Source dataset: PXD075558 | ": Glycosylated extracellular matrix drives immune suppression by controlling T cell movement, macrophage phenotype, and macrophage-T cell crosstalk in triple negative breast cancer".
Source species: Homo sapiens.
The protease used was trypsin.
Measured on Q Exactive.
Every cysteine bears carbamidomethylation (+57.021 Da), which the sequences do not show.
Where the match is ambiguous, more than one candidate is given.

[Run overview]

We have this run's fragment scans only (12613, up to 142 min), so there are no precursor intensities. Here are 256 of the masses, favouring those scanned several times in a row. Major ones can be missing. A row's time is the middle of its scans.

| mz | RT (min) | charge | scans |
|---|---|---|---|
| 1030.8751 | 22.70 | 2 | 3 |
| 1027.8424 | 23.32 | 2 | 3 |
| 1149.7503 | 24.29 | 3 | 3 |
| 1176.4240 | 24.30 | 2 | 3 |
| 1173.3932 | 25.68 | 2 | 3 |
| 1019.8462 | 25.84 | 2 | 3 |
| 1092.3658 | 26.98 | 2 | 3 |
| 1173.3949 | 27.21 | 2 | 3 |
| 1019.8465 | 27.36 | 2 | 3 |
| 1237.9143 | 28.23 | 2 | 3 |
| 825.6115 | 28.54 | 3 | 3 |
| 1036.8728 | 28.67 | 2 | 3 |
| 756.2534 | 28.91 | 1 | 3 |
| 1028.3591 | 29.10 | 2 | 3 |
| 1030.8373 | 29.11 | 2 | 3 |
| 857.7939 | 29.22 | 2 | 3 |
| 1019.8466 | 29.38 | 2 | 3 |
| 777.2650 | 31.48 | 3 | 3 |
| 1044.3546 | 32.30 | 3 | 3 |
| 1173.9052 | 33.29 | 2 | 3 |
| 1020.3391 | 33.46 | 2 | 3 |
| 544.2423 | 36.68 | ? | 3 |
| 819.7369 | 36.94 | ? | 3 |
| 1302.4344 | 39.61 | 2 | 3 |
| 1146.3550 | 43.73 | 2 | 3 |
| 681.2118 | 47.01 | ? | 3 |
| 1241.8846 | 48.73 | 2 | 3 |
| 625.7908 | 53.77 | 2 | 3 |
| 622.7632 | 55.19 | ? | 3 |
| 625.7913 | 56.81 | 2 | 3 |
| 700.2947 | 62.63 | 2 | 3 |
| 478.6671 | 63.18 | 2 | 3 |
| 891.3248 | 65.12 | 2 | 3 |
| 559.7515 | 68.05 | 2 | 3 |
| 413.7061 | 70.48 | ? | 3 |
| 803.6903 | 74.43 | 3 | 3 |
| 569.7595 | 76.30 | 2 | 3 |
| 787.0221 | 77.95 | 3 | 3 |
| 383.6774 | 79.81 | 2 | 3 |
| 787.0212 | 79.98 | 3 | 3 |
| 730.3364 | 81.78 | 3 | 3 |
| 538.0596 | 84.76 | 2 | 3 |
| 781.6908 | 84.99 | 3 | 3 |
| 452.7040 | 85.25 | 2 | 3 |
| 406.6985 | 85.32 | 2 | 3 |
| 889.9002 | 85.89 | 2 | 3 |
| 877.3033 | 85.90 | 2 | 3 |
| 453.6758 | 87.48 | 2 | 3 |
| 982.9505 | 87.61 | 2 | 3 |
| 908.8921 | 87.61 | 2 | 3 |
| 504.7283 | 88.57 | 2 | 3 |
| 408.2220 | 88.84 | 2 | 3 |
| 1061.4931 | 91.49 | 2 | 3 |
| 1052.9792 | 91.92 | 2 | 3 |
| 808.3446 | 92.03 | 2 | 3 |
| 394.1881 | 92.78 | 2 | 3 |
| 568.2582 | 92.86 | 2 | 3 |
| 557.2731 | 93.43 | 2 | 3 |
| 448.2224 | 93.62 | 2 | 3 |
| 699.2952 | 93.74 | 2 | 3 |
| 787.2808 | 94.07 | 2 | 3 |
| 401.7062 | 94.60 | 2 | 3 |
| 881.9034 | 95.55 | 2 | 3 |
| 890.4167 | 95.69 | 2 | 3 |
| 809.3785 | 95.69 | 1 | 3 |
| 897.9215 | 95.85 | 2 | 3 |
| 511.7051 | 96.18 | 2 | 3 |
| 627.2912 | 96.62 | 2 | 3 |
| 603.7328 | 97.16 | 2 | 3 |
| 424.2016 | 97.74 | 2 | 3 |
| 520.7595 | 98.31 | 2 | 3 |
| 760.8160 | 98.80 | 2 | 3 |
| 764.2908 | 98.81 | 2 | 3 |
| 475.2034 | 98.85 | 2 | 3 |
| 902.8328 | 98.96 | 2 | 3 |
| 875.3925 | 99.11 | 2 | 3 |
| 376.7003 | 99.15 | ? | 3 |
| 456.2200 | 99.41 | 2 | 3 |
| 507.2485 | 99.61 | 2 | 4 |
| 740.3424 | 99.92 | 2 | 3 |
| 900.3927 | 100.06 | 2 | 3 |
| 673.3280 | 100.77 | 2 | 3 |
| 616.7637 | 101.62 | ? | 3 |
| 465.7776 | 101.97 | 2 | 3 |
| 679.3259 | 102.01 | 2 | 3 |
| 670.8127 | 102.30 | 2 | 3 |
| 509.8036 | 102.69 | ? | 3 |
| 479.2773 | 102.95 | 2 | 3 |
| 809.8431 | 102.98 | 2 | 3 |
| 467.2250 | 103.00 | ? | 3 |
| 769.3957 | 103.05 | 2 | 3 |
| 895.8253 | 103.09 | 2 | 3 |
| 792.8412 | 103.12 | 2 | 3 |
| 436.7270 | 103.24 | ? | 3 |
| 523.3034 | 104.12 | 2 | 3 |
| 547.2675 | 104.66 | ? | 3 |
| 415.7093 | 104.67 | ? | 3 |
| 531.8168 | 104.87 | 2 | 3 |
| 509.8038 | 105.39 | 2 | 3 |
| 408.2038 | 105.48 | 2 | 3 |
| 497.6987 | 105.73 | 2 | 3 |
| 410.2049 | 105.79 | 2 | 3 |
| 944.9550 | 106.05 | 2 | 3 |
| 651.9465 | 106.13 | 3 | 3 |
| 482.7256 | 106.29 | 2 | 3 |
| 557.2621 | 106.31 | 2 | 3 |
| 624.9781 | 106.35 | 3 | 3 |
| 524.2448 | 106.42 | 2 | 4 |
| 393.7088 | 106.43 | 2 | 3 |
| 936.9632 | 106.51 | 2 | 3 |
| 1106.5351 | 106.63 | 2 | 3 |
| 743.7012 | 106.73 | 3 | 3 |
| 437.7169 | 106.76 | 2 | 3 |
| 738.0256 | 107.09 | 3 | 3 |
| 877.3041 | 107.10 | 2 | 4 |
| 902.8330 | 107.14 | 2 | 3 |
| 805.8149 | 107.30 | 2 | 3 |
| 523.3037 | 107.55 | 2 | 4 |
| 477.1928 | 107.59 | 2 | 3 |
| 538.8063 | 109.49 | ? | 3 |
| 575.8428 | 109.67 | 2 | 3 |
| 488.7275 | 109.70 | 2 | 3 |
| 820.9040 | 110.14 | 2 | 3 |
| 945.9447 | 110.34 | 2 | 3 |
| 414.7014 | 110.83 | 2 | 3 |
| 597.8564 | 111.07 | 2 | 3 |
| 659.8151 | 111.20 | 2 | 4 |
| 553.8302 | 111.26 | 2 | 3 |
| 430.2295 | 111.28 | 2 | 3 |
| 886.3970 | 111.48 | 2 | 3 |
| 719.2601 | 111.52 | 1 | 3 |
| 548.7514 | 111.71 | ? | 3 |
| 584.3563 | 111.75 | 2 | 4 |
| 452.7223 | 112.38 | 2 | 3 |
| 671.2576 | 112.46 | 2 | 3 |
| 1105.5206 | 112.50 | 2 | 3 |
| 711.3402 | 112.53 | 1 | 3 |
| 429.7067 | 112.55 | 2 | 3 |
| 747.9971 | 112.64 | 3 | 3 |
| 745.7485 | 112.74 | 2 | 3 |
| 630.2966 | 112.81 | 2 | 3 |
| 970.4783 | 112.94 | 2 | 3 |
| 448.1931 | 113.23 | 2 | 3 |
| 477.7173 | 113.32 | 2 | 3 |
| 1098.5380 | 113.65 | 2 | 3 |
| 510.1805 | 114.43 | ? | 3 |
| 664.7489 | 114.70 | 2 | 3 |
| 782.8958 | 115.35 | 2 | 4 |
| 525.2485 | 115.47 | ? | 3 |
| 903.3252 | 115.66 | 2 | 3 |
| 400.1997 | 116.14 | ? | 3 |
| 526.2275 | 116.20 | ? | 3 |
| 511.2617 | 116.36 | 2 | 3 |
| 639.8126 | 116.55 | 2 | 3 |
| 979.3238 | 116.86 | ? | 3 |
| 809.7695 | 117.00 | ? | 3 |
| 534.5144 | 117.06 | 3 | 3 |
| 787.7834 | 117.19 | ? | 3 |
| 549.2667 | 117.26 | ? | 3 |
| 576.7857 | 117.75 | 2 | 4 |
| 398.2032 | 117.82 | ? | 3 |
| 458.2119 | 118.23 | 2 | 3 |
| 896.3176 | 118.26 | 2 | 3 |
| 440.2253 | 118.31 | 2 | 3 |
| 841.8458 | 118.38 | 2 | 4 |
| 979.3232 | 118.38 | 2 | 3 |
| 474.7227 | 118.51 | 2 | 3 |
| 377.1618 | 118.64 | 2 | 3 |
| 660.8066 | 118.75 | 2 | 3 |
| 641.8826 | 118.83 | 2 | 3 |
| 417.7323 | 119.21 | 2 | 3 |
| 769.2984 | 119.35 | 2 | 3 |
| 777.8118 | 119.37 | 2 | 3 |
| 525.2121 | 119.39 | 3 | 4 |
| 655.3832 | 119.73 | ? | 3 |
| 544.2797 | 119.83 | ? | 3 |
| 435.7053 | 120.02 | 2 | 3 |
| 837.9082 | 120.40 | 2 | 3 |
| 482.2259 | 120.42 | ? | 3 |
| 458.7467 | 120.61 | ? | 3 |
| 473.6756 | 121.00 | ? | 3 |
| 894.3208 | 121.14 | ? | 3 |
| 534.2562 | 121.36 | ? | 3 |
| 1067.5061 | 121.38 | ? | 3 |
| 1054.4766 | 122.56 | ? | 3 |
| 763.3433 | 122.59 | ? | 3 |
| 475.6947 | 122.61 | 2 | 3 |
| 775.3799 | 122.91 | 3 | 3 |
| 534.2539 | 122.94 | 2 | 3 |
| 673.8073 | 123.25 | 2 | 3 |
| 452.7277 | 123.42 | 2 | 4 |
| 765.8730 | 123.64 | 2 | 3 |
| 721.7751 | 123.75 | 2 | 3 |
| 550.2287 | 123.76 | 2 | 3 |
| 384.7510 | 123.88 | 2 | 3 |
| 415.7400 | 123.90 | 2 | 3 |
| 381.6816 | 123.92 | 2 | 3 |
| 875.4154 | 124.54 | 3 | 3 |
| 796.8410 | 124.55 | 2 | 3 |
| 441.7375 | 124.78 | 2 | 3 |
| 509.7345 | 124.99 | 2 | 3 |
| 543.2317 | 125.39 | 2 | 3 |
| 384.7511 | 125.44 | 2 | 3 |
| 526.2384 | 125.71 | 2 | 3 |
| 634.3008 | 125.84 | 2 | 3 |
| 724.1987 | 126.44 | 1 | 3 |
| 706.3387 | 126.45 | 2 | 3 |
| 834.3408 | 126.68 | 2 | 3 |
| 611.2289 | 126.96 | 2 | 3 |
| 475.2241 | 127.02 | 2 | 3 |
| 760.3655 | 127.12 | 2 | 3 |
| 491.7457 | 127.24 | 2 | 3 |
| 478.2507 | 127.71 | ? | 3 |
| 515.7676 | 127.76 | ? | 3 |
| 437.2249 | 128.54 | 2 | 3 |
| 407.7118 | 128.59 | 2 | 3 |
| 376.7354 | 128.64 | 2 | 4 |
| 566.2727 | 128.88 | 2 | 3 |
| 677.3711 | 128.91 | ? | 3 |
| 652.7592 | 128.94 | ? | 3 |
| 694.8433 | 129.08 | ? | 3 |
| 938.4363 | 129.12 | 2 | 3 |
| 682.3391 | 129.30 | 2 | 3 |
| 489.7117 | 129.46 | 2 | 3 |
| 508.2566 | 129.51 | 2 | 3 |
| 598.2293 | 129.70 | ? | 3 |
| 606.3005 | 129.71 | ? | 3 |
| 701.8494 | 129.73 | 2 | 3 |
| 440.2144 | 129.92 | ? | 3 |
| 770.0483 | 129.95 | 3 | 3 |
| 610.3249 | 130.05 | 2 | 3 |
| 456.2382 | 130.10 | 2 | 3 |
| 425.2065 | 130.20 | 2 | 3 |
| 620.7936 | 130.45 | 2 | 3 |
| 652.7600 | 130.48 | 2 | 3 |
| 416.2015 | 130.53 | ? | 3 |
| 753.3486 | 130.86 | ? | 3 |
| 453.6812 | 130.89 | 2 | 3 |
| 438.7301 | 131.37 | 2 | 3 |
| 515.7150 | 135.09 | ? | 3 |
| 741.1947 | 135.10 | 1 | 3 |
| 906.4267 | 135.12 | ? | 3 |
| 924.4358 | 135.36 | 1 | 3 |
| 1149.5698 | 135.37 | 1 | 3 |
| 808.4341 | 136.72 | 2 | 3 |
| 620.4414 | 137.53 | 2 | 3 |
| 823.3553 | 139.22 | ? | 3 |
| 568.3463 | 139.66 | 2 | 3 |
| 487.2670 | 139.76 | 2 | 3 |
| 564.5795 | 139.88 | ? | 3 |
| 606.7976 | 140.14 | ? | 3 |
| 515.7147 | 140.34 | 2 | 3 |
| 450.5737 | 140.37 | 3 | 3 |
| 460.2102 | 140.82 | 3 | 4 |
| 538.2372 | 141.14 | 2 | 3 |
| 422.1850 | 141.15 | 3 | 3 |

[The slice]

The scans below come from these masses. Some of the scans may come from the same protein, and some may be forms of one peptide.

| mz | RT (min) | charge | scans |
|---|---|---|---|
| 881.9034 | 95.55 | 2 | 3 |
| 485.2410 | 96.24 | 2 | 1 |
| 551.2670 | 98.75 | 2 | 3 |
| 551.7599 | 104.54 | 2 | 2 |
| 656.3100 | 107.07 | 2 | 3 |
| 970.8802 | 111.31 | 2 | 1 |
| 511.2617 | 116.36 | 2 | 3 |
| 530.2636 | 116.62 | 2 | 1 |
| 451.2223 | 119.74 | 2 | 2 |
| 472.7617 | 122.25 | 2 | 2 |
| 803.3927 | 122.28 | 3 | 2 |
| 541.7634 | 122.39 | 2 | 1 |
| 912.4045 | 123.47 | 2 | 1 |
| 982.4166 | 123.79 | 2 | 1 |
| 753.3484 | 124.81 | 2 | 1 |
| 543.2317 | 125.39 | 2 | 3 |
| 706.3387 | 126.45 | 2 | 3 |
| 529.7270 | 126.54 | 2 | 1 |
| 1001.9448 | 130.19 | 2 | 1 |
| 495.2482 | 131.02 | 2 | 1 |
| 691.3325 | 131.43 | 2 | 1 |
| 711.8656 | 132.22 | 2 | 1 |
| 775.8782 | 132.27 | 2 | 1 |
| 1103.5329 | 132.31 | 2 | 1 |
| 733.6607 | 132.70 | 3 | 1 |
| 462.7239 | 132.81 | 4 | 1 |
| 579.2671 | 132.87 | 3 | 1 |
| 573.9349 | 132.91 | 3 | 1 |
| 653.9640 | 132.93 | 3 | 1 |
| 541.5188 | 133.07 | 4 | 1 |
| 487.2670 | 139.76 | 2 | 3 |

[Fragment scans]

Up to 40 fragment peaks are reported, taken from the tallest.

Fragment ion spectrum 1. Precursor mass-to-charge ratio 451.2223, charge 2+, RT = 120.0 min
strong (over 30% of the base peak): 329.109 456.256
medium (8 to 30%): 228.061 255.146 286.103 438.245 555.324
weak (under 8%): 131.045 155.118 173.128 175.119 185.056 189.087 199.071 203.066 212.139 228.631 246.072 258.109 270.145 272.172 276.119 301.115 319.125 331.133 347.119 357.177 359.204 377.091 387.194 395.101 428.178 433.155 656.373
First choice: [Carbamyl]-SDTVPSPR - 90%
Source protein: Fibronectin (FN1, P02751)
Annotated peaks: 175.119 is y1, 272.172 is y2, 359.204 is y3, 456.256 is y4, 228.631 is y4²⁺, 555.324 is y5, 656.373 is y6, 131.045 is b1, 246.072 is b2, 347.119 is b3, 255.146 is y2-NH3, 438.245 is y4-H2O, 228.061 is b2-H2O, 329.109 is b3-H2O, 428.178 is b4-H2O, 319.125 is a3

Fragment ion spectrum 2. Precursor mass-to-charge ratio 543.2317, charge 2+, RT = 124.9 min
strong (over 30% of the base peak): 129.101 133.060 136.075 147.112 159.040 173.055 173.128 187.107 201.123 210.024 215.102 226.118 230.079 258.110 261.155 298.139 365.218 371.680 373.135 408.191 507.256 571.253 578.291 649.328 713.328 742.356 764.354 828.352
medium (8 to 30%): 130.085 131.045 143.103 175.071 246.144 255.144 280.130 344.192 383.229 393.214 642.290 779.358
First choice: [Carbamyl]-DVDAAYM[Oxidation]NK - 90%
Source protein: Keratin, type II cytoskeletal 5 (KRT5, P13647) (or a close relative), a common contaminant
Annotated peaks: 147.112 is y1, 261.155 is y2, 408.191 is y3, 571.253 is y4, 642.290 is y5, 713.328 is y6, 828.352 is y7, 159.040 is b1, 258.110 is b2, 373.135 is b3, 129.101 is y1-H2O, 130.085 is y1-NH3, 344.192 is y3-CH4SO, 507.256 is y4-CH4SO, 578.291 is y5-CH4SO, 649.328 is y6-CH4SO, 764.354 is y7-CH4SO, 131.045 is a1, 136.075 is imm. Y

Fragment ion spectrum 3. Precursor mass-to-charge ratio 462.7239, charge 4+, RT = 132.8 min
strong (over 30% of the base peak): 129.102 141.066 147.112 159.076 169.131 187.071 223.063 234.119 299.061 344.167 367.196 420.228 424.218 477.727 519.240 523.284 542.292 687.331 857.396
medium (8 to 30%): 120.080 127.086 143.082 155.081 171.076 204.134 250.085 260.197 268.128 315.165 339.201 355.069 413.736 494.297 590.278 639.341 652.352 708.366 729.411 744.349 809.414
First choice: GEP[Oxidation]GPVGVQGPP[Oxidation]GPAGEEGK - 35%
Source protein: Collagen alpha-1(I) chain (COL1A1, P02452), if the peptide is right
Annotated peaks: 147.112 is y1, 204.134 is y2, 519.240 is y5, 590.278 is y6, 687.331 is y7, 344.167 is y7²⁺, 744.349 is y8, 857.396 is y9, 477.727 is y10²⁺, 187.071 is b2, 129.102 is y1-H2O, 315.165 is y3-H2O, 159.076 is a2, 268.128 is int(P[Oxidation]GP), 367.196 is int(P[Oxidation]GPV), 424.218 is int(P[Oxidation]GPVG), 523.284 is int(P[Oxidation]GPVGV)

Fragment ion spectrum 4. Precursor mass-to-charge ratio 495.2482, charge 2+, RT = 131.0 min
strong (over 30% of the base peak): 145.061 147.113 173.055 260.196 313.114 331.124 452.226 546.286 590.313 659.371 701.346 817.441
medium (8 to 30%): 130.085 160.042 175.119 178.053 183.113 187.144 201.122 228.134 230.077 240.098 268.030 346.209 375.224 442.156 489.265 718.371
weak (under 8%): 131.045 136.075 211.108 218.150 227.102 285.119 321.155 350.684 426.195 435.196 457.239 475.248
First choice: [Carbamyl]-EVQTNDLK - 90%
Source protein: Small ribosomal subunit protein eS1 (RPS3A, P61247)
Annotated peaks: 147.113 is y1, 260.196 is y2, 375.224 is y3, 489.265 is y4, 590.313 is y5, 718.371 is y6, 817.441 is y7, 173.055 is b1, 130.085 is y1-NH3, 701.346 is y6-NH3, 350.684 is y6-H2O²⁺, 145.061 is a1, 228.134 is int(VQ), 230.077 is int(ND), 313.114 is int(TND-H2O), 331.124 is int(TND)

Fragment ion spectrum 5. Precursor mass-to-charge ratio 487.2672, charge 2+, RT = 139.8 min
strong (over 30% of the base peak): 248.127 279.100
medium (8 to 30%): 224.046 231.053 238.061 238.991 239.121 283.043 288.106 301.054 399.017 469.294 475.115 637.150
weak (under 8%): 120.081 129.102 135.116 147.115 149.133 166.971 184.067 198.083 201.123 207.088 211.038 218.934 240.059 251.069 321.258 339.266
First choice: unassigned

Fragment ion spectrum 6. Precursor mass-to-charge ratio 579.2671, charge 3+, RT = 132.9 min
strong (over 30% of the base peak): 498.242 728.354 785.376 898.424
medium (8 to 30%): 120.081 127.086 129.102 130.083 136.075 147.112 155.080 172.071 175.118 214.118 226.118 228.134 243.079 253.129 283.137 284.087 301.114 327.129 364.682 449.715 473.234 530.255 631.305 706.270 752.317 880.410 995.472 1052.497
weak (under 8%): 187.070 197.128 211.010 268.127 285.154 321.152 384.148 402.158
First choice: NGETGPQGPP[Oxidation]GPTGPGGDK - 90%
Source protein: Collagen alpha-1(III) chain (COL3A1, P02461)
Annotated peaks: 147.112 is y1, 473.234 is y5, 530.255 is y6, 631.305 is y7, 728.354 is y8, 364.682 is y8²⁺, 785.376 is y9, 898.424 is y10, 449.715 is y10²⁺, 995.472 is y11, 498.242 is y11²⁺, 1052.497 is y12, 172.071 is b2, 301.114 is b3, 402.158 is b4, 129.102 is y1-H2O, 880.410 is y10-H2O, 284.087 is b3-NH3, 384.148 is b4-H2O, 127.086 is int(GP-CO), 155.080 is int(GP), 187.070 is int(GE), 226.118 is int(PQ), 268.127 is int(GPP[Oxidation]), 327.129 is int(PGGD)

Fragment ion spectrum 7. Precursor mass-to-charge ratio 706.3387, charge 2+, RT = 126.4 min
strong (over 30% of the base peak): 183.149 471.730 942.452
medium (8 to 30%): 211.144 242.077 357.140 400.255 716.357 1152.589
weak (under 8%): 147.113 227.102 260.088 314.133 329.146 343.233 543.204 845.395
First choice: [Carbamyl]-SEPIPESNDGPVK - 90%
Source protein: Protein disulfide-isomerase A3 (PDIA3, P30101)
Annotated peaks: 147.113 is y1, 343.233 is y3, 400.255 is y4, 716.357 is y7, 845.395 is y8, 942.452 is y9, 471.730 is y9²⁺, 1152.589 is y11, 260.088 is b2, 357.140 is b3, 242.077 is b2-H2O, 329.146 is a3, 183.149 is int(PI-CO), 211.144 is int(PI), 227.102 is int(EP), 314.133 is int(PES), 543.204 is int(PESND)

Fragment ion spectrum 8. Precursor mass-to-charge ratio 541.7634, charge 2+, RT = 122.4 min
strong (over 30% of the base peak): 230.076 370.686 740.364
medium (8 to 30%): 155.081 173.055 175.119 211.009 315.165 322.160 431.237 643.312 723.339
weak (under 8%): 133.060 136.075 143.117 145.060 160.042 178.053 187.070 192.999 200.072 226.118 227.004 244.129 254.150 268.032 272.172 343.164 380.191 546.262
First choice: [Carbamyl]-EGIPPDQQR - 90%
Source protein: Ubiquitin-ribosomal protein eL40 fusion protein (UBA52, P62987) (or a close relative)
Annotated peaks: 175.119 is y1, 431.237 is y3, 546.262 is y4, 643.312 is y5, 322.160 is y5²⁺, 740.364 is y6, 370.686 is y6²⁺, 173.055 is b1, 230.076 is b2, 343.164 is b3, 723.339 is y6-NH3, 145.060 is a1, 315.165 is a3

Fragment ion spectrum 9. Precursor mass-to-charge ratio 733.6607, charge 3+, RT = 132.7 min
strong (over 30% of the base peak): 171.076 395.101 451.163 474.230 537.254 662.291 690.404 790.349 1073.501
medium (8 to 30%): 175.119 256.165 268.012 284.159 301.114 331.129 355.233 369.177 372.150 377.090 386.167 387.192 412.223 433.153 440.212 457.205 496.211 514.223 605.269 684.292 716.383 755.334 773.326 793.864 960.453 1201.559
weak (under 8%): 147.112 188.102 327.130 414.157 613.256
First choice: GDAGAP[Oxidation]GAP[Oxidation]GSQGAP[Oxidation]GLQGMP[Oxidation]GER - 40%
Source protein: Collagen alpha-1(I) chain (COL1A1, P02452), if the peptide is right
Annotated peaks: 175.119 is y1, 474.230 is y4, 605.269 is y5, 662.291 is y6, 790.349 is y7, 960.453 is y9, 1073.501 is y10, 537.254 is y10²⁺, 1201.559 is y12, 793.864 is y16²⁺, 301.114 is b4, 372.150 is b5, 613.256 is b8, 457.205 is y4-NH3, 773.326 is y7-NH3, 171.076 is int(P[Oxidation]G), 284.159 is int(P[Oxidation]GL), 386.167 is int(P[Oxidation]GSQ), 514.223 is int(P[Oxidation]GSQGA)

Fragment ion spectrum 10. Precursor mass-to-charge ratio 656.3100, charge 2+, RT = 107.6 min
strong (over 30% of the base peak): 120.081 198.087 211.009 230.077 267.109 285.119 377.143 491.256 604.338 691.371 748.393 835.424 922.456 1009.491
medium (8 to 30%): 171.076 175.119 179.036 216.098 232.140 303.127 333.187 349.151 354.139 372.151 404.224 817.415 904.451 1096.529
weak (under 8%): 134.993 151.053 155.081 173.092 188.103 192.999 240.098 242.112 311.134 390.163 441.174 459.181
First choice: [Carbamyl]-ATSSSSGSLSATGR - 90%
Source protein: Lamin-B2 (LMNB2, Q03252)
Annotated peaks: 175.119 is y1, 232.140 is y2, 333.187 is y3, 404.224 is y4, 491.256 is y5, 604.338 is y6, 691.371 is y7, 748.393 is y8, 835.424 is y9, 922.456 is y10, 1009.491 is y11, 1096.529 is y12, 216.098 is b2, 303.127 is b3, 390.163 is b4, 817.415 is y9-H2O, 904.451 is y10-H2O, 198.087 is b2-H2O, 285.119 is b3-H2O, 372.151 is b4-H2O, 459.181 is b5-H2O, 188.103 is a2, 155.081 is int(AT-H2O), 173.092 is int(AT)

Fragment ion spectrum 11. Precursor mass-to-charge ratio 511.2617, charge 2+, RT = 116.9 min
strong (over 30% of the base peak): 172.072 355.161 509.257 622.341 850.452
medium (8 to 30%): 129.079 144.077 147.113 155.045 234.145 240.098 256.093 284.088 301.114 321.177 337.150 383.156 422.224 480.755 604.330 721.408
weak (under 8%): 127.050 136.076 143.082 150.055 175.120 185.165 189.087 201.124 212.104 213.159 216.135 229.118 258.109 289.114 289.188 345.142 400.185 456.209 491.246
First choice: [Carbamyl]-QEVISTSSK - 80%
Source protein: Small ribosomal subunit protein RACK1 (RACK1, P63244), if the peptide is right
Annotated peaks: 147.113 is y1, 234.145 is y2, 321.177 is y3, 422.224 is y4, 509.257 is y5, 622.341 is y6, 721.408 is y7, 850.452 is y8, 172.072 is b1, 301.114 is b2, 400.185 is b3, 216.135 is y2-H2O, 491.246 is y5-H2O, 604.330 is y6-H2O, 284.088 is b2-NH3, 383.156 is b3-NH3, 144.077 is a1, 185.165 is int(VI-CO), 189.087 is int(ST), 201.124 is int(IS), 213.159 is int(VI), 229.118 is int(EV)

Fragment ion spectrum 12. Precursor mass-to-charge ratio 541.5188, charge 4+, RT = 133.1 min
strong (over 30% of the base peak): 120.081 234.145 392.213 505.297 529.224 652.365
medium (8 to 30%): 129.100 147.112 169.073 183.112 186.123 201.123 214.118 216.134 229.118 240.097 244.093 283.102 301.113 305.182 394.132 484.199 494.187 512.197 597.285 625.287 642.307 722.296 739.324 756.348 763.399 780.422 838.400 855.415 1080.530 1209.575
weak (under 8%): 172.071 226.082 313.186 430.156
First choice: LGEDNINVVEGNEQFISASK - 99%
Source protein: Serine protease 1 (PRSS1, P00760, Bos taurus), a common contaminant
Annotated peaks: 147.112 is y1, 234.145 is y2, 305.182 is y3, 392.213 is y4, 505.297 is y5, 652.365 is y6, 780.422 is y7, 1080.530 is y10, 1209.575 is y11, 529.224 is b5, 642.307 is b6, 756.348 is b7, 855.415 is b8, 129.100 is y1-H2O, 216.134 is y2-H2O, 763.399 is y7-NH3, 512.197 is b5-NH3, 625.287 is b6-NH3, 739.324 is b7-NH3, 838.400 is b8-NH3, 172.071 is int(GN), 183.112 is int(IS-H2O), 186.123 is int(NV-CO), 201.123 is int(IS), 214.118 is int(NV), 226.082 is int(NE-H2O), 229.118 is int(VE), 244.093 is int(NE), 283.102 is int(EGN-H2O), 301.113 is int(EGN), 313.186 is int(NVV), 430.156 is int(EGNE), 120.081 is imm. F

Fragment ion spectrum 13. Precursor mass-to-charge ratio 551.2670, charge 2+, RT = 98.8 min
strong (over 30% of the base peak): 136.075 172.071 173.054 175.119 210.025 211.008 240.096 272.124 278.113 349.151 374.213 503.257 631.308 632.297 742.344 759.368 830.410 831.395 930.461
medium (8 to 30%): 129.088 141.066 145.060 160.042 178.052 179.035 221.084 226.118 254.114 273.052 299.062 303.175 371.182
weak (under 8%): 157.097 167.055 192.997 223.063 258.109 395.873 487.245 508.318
First choice: EAAAQQQAER - 99%
Source protein: TBC1 domain family member 20 (TBC1D20, Q96BZ9)
Annotated peaks: 175.119 is y1, 503.257 is y4, 631.308 is y5, 759.368 is y6, 830.410 is y7, 272.124 is b3, 742.344 is y6-NH3, 371.182 is y6-H2O²⁺, 254.114 is b3-H2O

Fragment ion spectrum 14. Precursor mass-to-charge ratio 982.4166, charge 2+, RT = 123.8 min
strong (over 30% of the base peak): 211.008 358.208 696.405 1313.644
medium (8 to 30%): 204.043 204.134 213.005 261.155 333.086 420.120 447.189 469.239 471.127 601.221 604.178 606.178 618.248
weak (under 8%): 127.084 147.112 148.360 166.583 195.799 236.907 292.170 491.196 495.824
First choice: [Carbamyl]-CESCAPGYEGNPIQPGGK - 90%
Source protein: Basement membrane-specific heparan sulfate proteoglycan core protein (HSPG2, P98160)
Annotated peaks: 147.112 is y1, 204.134 is y2, 261.155 is y3, 358.208 is y4, 696.405 is y7, 1313.644 is y13, 204.043 is b1, 333.086 is b2, 420.120 is b3, 469.239 is y5-NH3, 447.189 is int(PGYE), 618.248 is int(PGYEGN)

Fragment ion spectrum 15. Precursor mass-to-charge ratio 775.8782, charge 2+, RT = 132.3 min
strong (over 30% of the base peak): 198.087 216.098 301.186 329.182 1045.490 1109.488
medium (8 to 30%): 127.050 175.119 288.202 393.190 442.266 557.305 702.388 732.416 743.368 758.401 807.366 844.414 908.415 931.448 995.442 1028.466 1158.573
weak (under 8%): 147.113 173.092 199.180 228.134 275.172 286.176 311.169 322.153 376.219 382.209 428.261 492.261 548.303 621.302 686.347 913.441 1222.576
First choice: [Carbamyl]-TALINSTGEEVAM[Oxidation]R - 90%
Source protein: Prelamin-A/C (LMNA, P02545)
Annotated peaks: 175.119 is y1, 322.153 is y2, 393.190 is y3, 492.261 is y4, 621.302 is y5, 807.366 is y7, 908.415 is y8, 995.442 is y9, 1109.488 is y10, 1222.576 is y11, 216.098 is b2, 329.182 is b3, 442.266 is b4, 1158.573 is b11, 428.261 is y4-CH4SO, 557.305 is y5-CH4SO, 686.347 is y6-CH4SO, 743.368 is y7-CH4SO, 844.414 is y8-CH4SO, 931.448 is y9-CH4SO, 1045.490 is y10-CH4SO, 198.087 is b2-H2O, 311.169 is b3-H2O, 301.186 is a3, 228.134 is int(IN)

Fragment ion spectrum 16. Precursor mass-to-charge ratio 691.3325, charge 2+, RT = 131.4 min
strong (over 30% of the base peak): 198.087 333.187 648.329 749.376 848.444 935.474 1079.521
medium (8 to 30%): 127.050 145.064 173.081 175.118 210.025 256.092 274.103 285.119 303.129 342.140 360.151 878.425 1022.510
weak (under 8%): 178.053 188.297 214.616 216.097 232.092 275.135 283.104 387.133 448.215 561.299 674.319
First choice: [Carbamyl]-TASGSSVTSLDGTR - 90%
Source protein: Protein NDRG1 (NDRG1, Q92597)
Annotated peaks: 175.118 is y1, 333.187 is y3, 448.215 is y4, 561.299 is y5, 648.329 is y6, 749.376 is y7, 848.444 is y8, 935.474 is y9, 1022.510 is y10, 1079.521 is y11, 216.097 is b2, 303.129 is b3, 360.151 is b4, 198.087 is b2-H2O, 285.119 is b3-H2O, 342.140 is b4-H2O, 275.135 is a3, 232.092 is int(SGS), 256.092 is int(DGT-H2O), 274.103 is int(DGT)

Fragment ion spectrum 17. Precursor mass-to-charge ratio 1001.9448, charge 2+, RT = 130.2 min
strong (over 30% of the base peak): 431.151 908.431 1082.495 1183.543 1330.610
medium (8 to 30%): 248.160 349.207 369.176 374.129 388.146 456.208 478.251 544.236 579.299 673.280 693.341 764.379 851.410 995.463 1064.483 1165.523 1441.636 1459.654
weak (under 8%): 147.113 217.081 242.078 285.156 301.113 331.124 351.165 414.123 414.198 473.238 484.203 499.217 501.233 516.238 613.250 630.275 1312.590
First choice: [Carbamyl]-SENGLEFTSSGSANTETTK - 85%
Source protein: Non-selective voltage-gated ion channel VDAC1 (VDAC1, P21796)
Annotated peaks: 147.113 is y1, 248.160 is y2, 349.207 is y3, 478.251 is y4, 579.299 is y5, 693.341 is y6, 764.379 is y7, 851.410 is y8, 908.431 is y9, 995.463 is y10, 1082.495 is y11, 1183.543 is y12, 1330.610 is y13, 1459.654 is y14, 374.129 is b3, 431.151 is b4, 544.236 is b5, 673.280 is b6, 1064.483 is y11-H2O, 1165.523 is y12-H2O, 1312.590 is y13-H2O, 1441.636 is y14-H2O, 242.078 is b2-H2O, 414.123 is b4-NH3, 516.238 is a5, 285.156 is int(NGL), 301.113 is int(ENG), 414.198 is int(ENGL)

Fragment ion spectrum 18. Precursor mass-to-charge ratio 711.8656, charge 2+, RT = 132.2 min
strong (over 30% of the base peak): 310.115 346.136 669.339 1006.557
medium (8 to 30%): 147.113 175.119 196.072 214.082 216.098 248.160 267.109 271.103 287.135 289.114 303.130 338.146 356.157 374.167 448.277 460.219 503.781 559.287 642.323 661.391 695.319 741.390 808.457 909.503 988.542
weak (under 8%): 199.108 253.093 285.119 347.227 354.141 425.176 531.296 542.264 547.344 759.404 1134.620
First choice: [Carbamyl]-STGGAPTFNVTVTK - 90%
Source protein: Profilin-1 (PFN1, P07737)
Annotated peaks: 147.113 is y1, 248.160 is y2, 347.227 is y3, 448.277 is y4, 547.344 is y5, 661.391 is y6, 808.457 is y7, 909.503 is y8, 1006.557 is y9, 503.781 is y9²⁺, 1134.620 is y11, 289.114 is b3, 346.136 is b4, 988.542 is y9-H2O, 214.082 is b2-H2O, 271.103 is b3-H2O, 199.108 is int(PT), 216.098 is int(TGG), 287.135 is int(TGGA), 460.219 is int(PTFN), 559.287 is int(PTFNV)

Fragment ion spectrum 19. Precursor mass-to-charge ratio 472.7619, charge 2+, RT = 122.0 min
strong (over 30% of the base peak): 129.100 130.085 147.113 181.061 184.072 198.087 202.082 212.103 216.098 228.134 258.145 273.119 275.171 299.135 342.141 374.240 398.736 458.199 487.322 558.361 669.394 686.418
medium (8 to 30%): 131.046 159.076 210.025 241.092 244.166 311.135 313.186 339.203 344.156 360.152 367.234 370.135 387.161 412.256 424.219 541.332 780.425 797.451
First choice: [Carbamyl]-SQQALVQK - 90%
Source protein: ATP synthase peripheral stalk subunit b, mitochondrial (ATP5PB, P24539)
Annotated peaks: 147.113 is y1, 275.171 is y2, 374.240 is y3, 487.322 is y4, 244.166 is y4²⁺, 558.361 is y5, 686.418 is y6, 131.046 is b1, 387.161 is b3, 458.199 is b4, 130.085 is y1-NH3, 258.145 is y2-NH3, 541.332 is y5-NH3, 669.394 is y6-NH3, 797.451 is y7-NH3, 241.092 is b2-H2O, 370.135 is b3-NH3, 228.134 is int(VQ), 313.186 is int(QAL), 412.256 is int(QALV)

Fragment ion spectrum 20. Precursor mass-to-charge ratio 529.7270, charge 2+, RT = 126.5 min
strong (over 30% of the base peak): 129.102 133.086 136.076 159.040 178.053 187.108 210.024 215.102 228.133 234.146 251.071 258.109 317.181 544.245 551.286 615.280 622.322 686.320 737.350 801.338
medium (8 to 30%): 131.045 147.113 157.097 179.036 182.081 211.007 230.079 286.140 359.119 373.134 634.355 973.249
First choice: [Carbamyl]-DVDAAYM[Oxidation]SK - 85%
Source protein: Keratin, type II cytoskeletal 7 (KRT7, P08729) (or a close relative)
Annotated peaks: 147.113 is y1, 234.146 is y2, 544.245 is y4, 615.280 is y5, 686.320 is y6, 801.338 is y7, 159.040 is b1, 258.109 is b2, 373.134 is b3, 129.102 is y1-H2O, 317.181 is y3-CH4SO, 551.286 is y5-CH4SO, 622.322 is y6-CH4SO, 737.350 is y7-CH4SO, 131.045 is a1, 286.140 is int(VDA), 136.076 is imm. Y

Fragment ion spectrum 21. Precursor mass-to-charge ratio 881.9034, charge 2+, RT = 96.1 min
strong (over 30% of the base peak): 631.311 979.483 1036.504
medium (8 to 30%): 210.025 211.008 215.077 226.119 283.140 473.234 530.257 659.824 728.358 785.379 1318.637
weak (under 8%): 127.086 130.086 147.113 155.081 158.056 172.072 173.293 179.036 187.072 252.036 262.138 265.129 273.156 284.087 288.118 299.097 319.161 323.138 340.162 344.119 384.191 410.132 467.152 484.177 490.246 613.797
Relative to scan 6, the neutral mass is about 27.01 Da heavier. Recurring here: scan 6's y1, y5, y6, y8 and y9.
First choice: [Carbamyl]-NGETGPQGPPGPTGPGGDK - 90%
Source protein: Collagen alpha-1(III) chain (COL3A1, P02461)
Annotated peaks: 147.113 is y1, 262.138 is y2, 319.161 is y3, 473.234 is y5, 530.257 is y6, 728.358 is y8, 785.379 is y9, 979.483 is y11, 490.246 is y11²⁺, 1036.504 is y12, 1318.637 is y15, 659.824 is y15²⁺, 158.056 is b1, 215.077 is b2, 344.119 is b3, 130.086 is y1-NH3, 384.191 is y9-H2O²⁺, 484.177 is b5-H2O, 127.086 is int(GP-CO), 155.081 is int(GP), 187.072 is int(GE), 226.119 is int(PQ), 283.140 is int(GPQ), 288.118 is int(GET), 340.162 is int(GPQG)

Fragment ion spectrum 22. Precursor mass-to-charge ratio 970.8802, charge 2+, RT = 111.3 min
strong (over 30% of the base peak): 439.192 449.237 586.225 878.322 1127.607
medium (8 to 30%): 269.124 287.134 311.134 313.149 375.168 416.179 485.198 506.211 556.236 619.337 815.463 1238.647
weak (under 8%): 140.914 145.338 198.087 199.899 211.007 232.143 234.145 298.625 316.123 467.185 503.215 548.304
First choice: [Carbamyl]-ATAESASECLPCDCNGR - 40%
Source protein: Laminin subunit gamma-1 (LAMC1, P11047), if the peptide is right
Annotated peaks: 232.143 is y2, 506.211 is y4, 878.322 is y7, 287.134 is b3, 416.179 is b4, 503.215 is b5, 198.087 is b2-H2O, 269.124 is b3-H2O, 485.198 is b5-H2O, 556.236 is b6-H2O

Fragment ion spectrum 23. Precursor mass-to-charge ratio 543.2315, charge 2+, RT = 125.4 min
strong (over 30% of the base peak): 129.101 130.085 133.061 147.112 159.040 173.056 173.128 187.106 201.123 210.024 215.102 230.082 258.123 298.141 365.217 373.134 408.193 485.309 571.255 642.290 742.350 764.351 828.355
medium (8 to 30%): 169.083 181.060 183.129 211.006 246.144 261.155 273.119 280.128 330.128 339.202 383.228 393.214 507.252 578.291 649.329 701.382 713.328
The same precursor as scan 2. Shared peaks include that scan's b3, y1, y2, y3, y4, y5, y6 and y7.
First choice: [Carbamyl]-DVDAAYM[Oxidation]NK - 90%
Source protein: Keratin, type II cytoskeletal 5 (KRT5, P13647) (or a close relative), a common contaminant
Annotated peaks: 147.112 is y1, 261.155 is y2, 408.193 is y3, 571.255 is y4, 642.290 is y5, 713.328 is y6, 828.355 is y7, 159.040 is b1, 373.134 is b3, 129.101 is y1-H2O, 130.085 is y1-NH3, 578.291 is y5-CH4SO, 649.329 is y6-CH4SO, 764.351 is y7-CH4SO

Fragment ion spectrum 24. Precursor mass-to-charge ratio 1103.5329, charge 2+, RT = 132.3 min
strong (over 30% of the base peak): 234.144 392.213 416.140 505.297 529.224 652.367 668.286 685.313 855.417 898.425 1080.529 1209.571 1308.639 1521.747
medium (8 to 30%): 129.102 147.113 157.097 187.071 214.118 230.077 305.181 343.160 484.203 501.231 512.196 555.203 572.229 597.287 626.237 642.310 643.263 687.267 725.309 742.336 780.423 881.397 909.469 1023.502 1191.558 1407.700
First choice: [Carbamyl]-LGEDNINVVEGNEQFISASK - 30%
Source protein: Serine protease 1 (PRSS1, P00760, Bos taurus), a common contaminant, if the peptide is right
Annotated peaks: 147.113 is y1, 234.144 is y2, 305.181 is y3, 392.213 is y4, 505.297 is y5, 652.367 is y6, 780.423 is y7, 909.469 is y8, 1023.502 is y9, 1080.529 is y10, 1209.571 is y11, 1308.639 is y12, 1407.700 is y13, 1521.747 is y14, 157.097 is b1, 214.118 is b2, 343.160 is b3, 572.229 is b5, 685.313 is b6, 898.425 is b8, 1191.558 is y11-H2O, 555.203 is b5-NH3, 668.286 is b6-NH3, 881.397 is b8-NH3, 129.102 is a1, 187.071 is int(GE), 230.077 is int(DN), 416.140 is int(GEDN)

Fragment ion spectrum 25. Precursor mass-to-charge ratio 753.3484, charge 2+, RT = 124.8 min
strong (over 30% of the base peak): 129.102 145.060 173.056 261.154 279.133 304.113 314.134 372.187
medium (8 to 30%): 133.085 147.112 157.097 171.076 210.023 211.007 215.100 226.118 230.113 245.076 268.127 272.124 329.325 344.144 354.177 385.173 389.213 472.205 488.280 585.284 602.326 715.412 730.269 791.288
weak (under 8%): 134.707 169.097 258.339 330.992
First choice: [Carbamyl]-EVDEQM[Oxidation]LNVQNK - 90%
Source protein: Tubulin beta chain (TUBB, P07437) (or a close relative)
Annotated peaks: 147.112 is y1, 261.154 is y2, 389.213 is y3, 488.280 is y4, 602.326 is y5, 715.412 is y6, 173.056 is b1, 272.124 is b2, 791.288 is b6, 129.102 is y1-H2O, 372.187 is y3-NH3, 145.060 is a1, 245.076 is int(DE), 344.144 is int(VDE), 472.205 is int(VDEQ)

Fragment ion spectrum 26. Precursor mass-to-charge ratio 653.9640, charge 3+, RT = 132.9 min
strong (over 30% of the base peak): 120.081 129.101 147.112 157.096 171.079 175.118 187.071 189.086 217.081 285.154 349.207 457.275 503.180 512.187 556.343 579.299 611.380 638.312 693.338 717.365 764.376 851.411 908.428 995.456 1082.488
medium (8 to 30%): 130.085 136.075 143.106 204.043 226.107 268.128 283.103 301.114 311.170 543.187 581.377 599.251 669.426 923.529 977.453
Against scan 17, this peptide measures about 43.00 Da lighter. The peaks in common include that scan's y3, y5, y6, y7, y8, y9, y10 and y11.
First choice: SENGLEFTSSGSANTETTK - 99%
Source protein: Non-selective voltage-gated ion channel VDAC1 (VDAC1, P21796)
Annotated peaks: 147.112 is y1, 349.207 is y3, 579.299 is y5, 693.338 is y6, 764.376 is y7, 851.411 is y8, 908.428 is y9, 995.456 is y10, 1082.488 is y11, 217.081 is b2, 129.101 is y1-H2O, 130.085 is y1-NH3, 977.453 is y10-H2O, 189.086 is a2, 283.103 is int(ENG-H2O), 285.154 is int(NGL), 301.114 is int(ENG), 120.081 is imm. F

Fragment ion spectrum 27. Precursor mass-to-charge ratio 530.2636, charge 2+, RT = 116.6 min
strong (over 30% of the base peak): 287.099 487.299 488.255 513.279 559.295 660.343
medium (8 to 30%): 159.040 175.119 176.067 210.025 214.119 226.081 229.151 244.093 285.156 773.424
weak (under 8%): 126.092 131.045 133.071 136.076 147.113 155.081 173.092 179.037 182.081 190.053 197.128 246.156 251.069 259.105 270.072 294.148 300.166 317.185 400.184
First choice: [Carbamyl]-DQITAGNAAR - 90%
Source protein: Bifunctional phosphoribosylaminoimidazole carboxylase/phosphoribosylaminoimidazole succinocarboxamide synthetase (PAICS, P22234)
Annotated peaks: 175.119 is y1, 246.156 is y2, 488.255 is y5, 559.295 is y6, 660.343 is y7, 773.424 is y8, 159.040 is b1, 287.099 is b2, 400.184 is b3, 300.166 is y3-NH3, 270.072 is b2-NH3, 131.045 is a1, 259.105 is a2, 155.081 is int(TA-H2O), 173.092 is int(TA)

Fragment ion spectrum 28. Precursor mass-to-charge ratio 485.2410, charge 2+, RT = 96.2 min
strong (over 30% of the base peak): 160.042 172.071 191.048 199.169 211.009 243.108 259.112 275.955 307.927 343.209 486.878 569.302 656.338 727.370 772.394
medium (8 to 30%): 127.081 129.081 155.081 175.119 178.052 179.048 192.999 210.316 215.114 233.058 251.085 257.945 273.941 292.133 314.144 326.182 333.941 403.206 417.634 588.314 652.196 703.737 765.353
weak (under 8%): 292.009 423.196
First choice: [Carbamyl]-GAAASPEPAR - 85%
Source protein: Matrix-remodeling-associated protein 7 (MXRA7, P84157)
Annotated peaks: 175.119 is y1, 343.209 is y3, 569.302 is y5, 656.338 is y6, 727.370 is y7, 172.071 is b2, 243.108 is b3, 314.144 is b4, 326.182 is y3-NH3, 215.114 is a3

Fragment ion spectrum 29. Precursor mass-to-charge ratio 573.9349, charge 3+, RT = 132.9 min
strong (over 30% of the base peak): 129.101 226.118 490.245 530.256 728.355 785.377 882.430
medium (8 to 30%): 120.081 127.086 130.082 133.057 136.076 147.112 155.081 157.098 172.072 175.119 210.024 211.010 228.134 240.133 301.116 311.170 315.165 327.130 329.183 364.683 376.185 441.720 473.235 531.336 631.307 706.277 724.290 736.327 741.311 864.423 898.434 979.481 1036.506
Relative to scan 6, this peptide measures about 16.00 Da lighter. The peaks in common include scan 6's b3, y1, y5, y6, y7, y8, y8²⁺ and y9. Shifted by that mass, divided by the ion's charge: scan 6's y10 to 882.430, y10²⁺ to 441.720, y11 to 979.481, y11²⁺ to 490.245, y12 to 1036.506.
First choice: NGETGPQGPPGPTGPGGDK - 99%
Source protein: Collagen alpha-1(III) chain (COL3A1, P02461)
Annotated peaks: 147.112 is y1, 376.185 is y4, 473.235 is y5, 530.256 is y6, 631.307 is y7, 728.355 is y8, 364.683 is y8²⁺, 785.377 is y9, 882.430 is y10, 441.720 is y10²⁺, 979.481 is y11, 490.245 is y11²⁺, 1036.506 is y12, 172.072 is b2, 301.116 is b3, 741.311 is b8, 129.101 is y1-H2O, 864.423 is y10-H2O, 724.290 is b8-NH3, 127.086 is int(GP-CO), 155.081 is int(GP), 226.118 is int(PQ), 327.130 is int(PGGD)

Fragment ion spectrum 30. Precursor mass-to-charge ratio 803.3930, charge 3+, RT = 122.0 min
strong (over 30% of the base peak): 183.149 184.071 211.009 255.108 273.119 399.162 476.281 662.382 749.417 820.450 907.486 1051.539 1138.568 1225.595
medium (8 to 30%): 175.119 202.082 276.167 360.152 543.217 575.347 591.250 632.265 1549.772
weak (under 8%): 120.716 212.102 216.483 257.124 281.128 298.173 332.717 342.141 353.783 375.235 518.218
First choice: [Carbamyl]-ASASGSGAQVGGPISSGSSASSVTVTR - 90%
Source protein: Prelamin-A/C (LMNA, P02545)
Annotated peaks: 175.119 is y1, 276.167 is y2, 375.235 is y3, 476.281 is y4, 575.347 is y5, 662.382 is y6, 749.417 is y7, 820.450 is y8, 907.486 is y9, 1051.539 is y11, 1138.568 is y12, 1225.595 is y13, 1549.772 is y17, 202.082 is b2, 273.119 is b3, 360.152 is b4, 632.265 is b8, 184.071 is b2-H2O, 255.108 is b3-H2O, 342.141 is b4-H2O, 399.162 is b5-H2O, 543.217 is b7-H2O, 212.102 is int(GGP), 257.124 is int(GAQ)

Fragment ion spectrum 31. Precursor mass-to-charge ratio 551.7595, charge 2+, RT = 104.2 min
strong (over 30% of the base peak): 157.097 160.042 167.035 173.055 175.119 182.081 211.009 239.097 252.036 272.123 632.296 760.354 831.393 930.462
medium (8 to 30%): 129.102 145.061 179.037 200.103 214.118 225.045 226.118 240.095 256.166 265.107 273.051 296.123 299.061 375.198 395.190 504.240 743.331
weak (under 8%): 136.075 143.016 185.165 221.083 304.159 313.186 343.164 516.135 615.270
Against scan 13, the neutral mass is about 0.98 Da heavier. Recurring here: scan 13's b3 and y1. Shifted by that mass: that scan's y4 to 504.240, y5 to 632.296, y6 to 760.354, y7 to 831.393.
First choice: EAAAQQQ[Deamidated]AER - 98%
Source protein: TBC1 domain family member 20 (TBC1D20, Q96BZ9)
Annotated peaks: 175.119 is y1, 304.159 is y2, 375.198 is y3, 504.240 is y4, 632.296 is y5, 760.354 is y6, 831.393 is y7, 272.123 is b3, 343.164 is b4, 615.270 is y5-NH3, 743.331 is y6-NH3, 214.118 is int(AAA)

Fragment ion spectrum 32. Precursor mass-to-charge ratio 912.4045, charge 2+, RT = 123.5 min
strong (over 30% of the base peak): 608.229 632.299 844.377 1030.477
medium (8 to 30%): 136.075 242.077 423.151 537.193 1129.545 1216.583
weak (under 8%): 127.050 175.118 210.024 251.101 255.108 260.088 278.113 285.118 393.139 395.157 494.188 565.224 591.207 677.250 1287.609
First choice: [Carbamyl]-TDYNASVSVPDSSGPER - 90%
Source protein: Heterogeneous nuclear ribonucleoprotein K (HNRNPK, P61978)
Annotated peaks: 175.118 is y1, 632.299 is y6, 844.377 is y8, 1030.477 is y10, 1129.545 is y11, 1216.583 is y12, 1287.609 is y13, 260.088 is b2, 423.151 is b3, 537.193 is b4, 608.229 is b5, 242.077 is b2-H2O, 591.207 is b5-NH3, 677.250 is b6-H2O, 395.157 is a3, 278.113 is int(YN), 393.139 is int(DYN), 136.075 is imm. Y

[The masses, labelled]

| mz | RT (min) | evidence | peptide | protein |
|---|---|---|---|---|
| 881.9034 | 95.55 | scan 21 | [Carbamyl]-NGETGPQGPPGPTGPGGDK | COL3A1 |
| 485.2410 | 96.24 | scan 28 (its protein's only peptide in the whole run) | [Carbamyl]-GAAASPEPAR | MXRA7 (rests on one peptide) |
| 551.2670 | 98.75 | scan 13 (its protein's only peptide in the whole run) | EAAAQQQAER | TBC1D20 (rests on one peptide) |
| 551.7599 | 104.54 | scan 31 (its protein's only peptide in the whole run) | EAAAQQQ[Deamidated]AER | TBC1D20 (rests on one peptide) |
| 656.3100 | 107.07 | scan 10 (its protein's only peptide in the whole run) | [Carbamyl]-ATSSSSGSLSATGR | LMNB2 (rests on one peptide) |
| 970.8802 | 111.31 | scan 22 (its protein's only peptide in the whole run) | [Carbamyl]-ATAESASECLPCDCNGR (only a guess) | LAMC1, if the peptide is right (rests on one peptide) |
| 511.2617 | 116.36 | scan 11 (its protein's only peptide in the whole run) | [Carbamyl]-QEVISTSSK (uncertain) | RACK1, if the peptide is right (rests on one peptide) |
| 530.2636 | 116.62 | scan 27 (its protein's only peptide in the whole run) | [Carbamyl]-DQITAGNAAR | PAICS (rests on one peptide) |
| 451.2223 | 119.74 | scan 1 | [Carbamyl]-SDTVPSPR | FN1 |
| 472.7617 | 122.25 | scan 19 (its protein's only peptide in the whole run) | [Carbamyl]-SQQALVQK | ATP5PB (rests on one peptide) |
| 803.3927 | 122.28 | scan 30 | [Carbamyl]-ASASGSGAQVGGPISSGSSASSVTVTR | LMNA |
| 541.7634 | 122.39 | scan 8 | [Carbamyl]-EGIPPDQQR | UBA52 (or a close relative) |
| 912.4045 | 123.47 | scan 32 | [Carbamyl]-TDYNASVSVPDSSGPER | HNRNPK |
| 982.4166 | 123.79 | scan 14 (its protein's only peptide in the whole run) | [Carbamyl]-CESCAPGYEGNPIQPGGK | HSPG2 (rests on one peptide) |
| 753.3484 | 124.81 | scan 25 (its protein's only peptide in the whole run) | [Carbamyl]-EVDEQM[Oxidation]LNVQNK | TUBB (or a close relative) (rests on one peptide) |
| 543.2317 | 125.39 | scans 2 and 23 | [Carbamyl]-DVDAAYM[Oxidation]NK | KRT5 (or a close relative), a contaminant |
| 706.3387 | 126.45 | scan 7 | [Carbamyl]-SEPIPESNDGPVK | PDIA3 |
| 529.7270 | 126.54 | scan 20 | [Carbamyl]-DVDAAYM[Oxidation]SK | KRT7 (or a close relative) |
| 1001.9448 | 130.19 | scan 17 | [Carbamyl]-SENGLEFTSSGSANTETTK | VDAC1 |
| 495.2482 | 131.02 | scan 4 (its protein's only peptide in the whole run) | [Carbamyl]-EVQTNDLK | RPS3A (rests on one peptide) |
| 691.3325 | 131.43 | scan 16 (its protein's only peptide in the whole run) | [Carbamyl]-TASGSSVTSLDGTR | NDRG1 (rests on one peptide) |
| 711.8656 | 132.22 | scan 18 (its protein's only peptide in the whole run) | [Carbamyl]-STGGAPTFNVTVTK | PFN1 (rests on one peptide) |
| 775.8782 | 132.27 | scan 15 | [Carbamyl]-TALINSTGEEVAM[Oxidation]R | LMNA |
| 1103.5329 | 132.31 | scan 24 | [Carbamyl]-LGEDNINVVEGNEQFISASK (only a guess) | PRSS1 of Bos taurus, a contaminant, if the peptide is right |
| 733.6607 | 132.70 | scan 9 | GDAGAP[Oxidation]GAP[Oxidation]GSQGAP[Oxidation]GLQGMP[Oxidation]GER (only a guess) | COL1A1, if the peptide is right |
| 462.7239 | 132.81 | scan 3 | GEP[Oxidation]GPVGVQGPP[Oxidation]GPAGEEGK (only a guess) | COL1A1, if the peptide is right |
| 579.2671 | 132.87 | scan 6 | NGETGPQGPP[Oxidation]GPTGPGGDK | COL3A1 |
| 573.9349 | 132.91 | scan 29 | NGETGPQGPPGPTGPGGDK | COL3A1 |
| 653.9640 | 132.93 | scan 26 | SENGLEFTSSGSANTETTK | VDAC1 |
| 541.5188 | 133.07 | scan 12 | LGEDNINVVEGNEQFISASK | PRSS1 of Bos taurus, a contaminant |
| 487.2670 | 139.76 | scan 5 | not assigned | - |

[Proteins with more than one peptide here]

- Scans 15 and 30: 2 peptides of Prelamin-A/C (LMNA, P02545). These scans cover residues 528-541 and 598-624 of its 664 residues.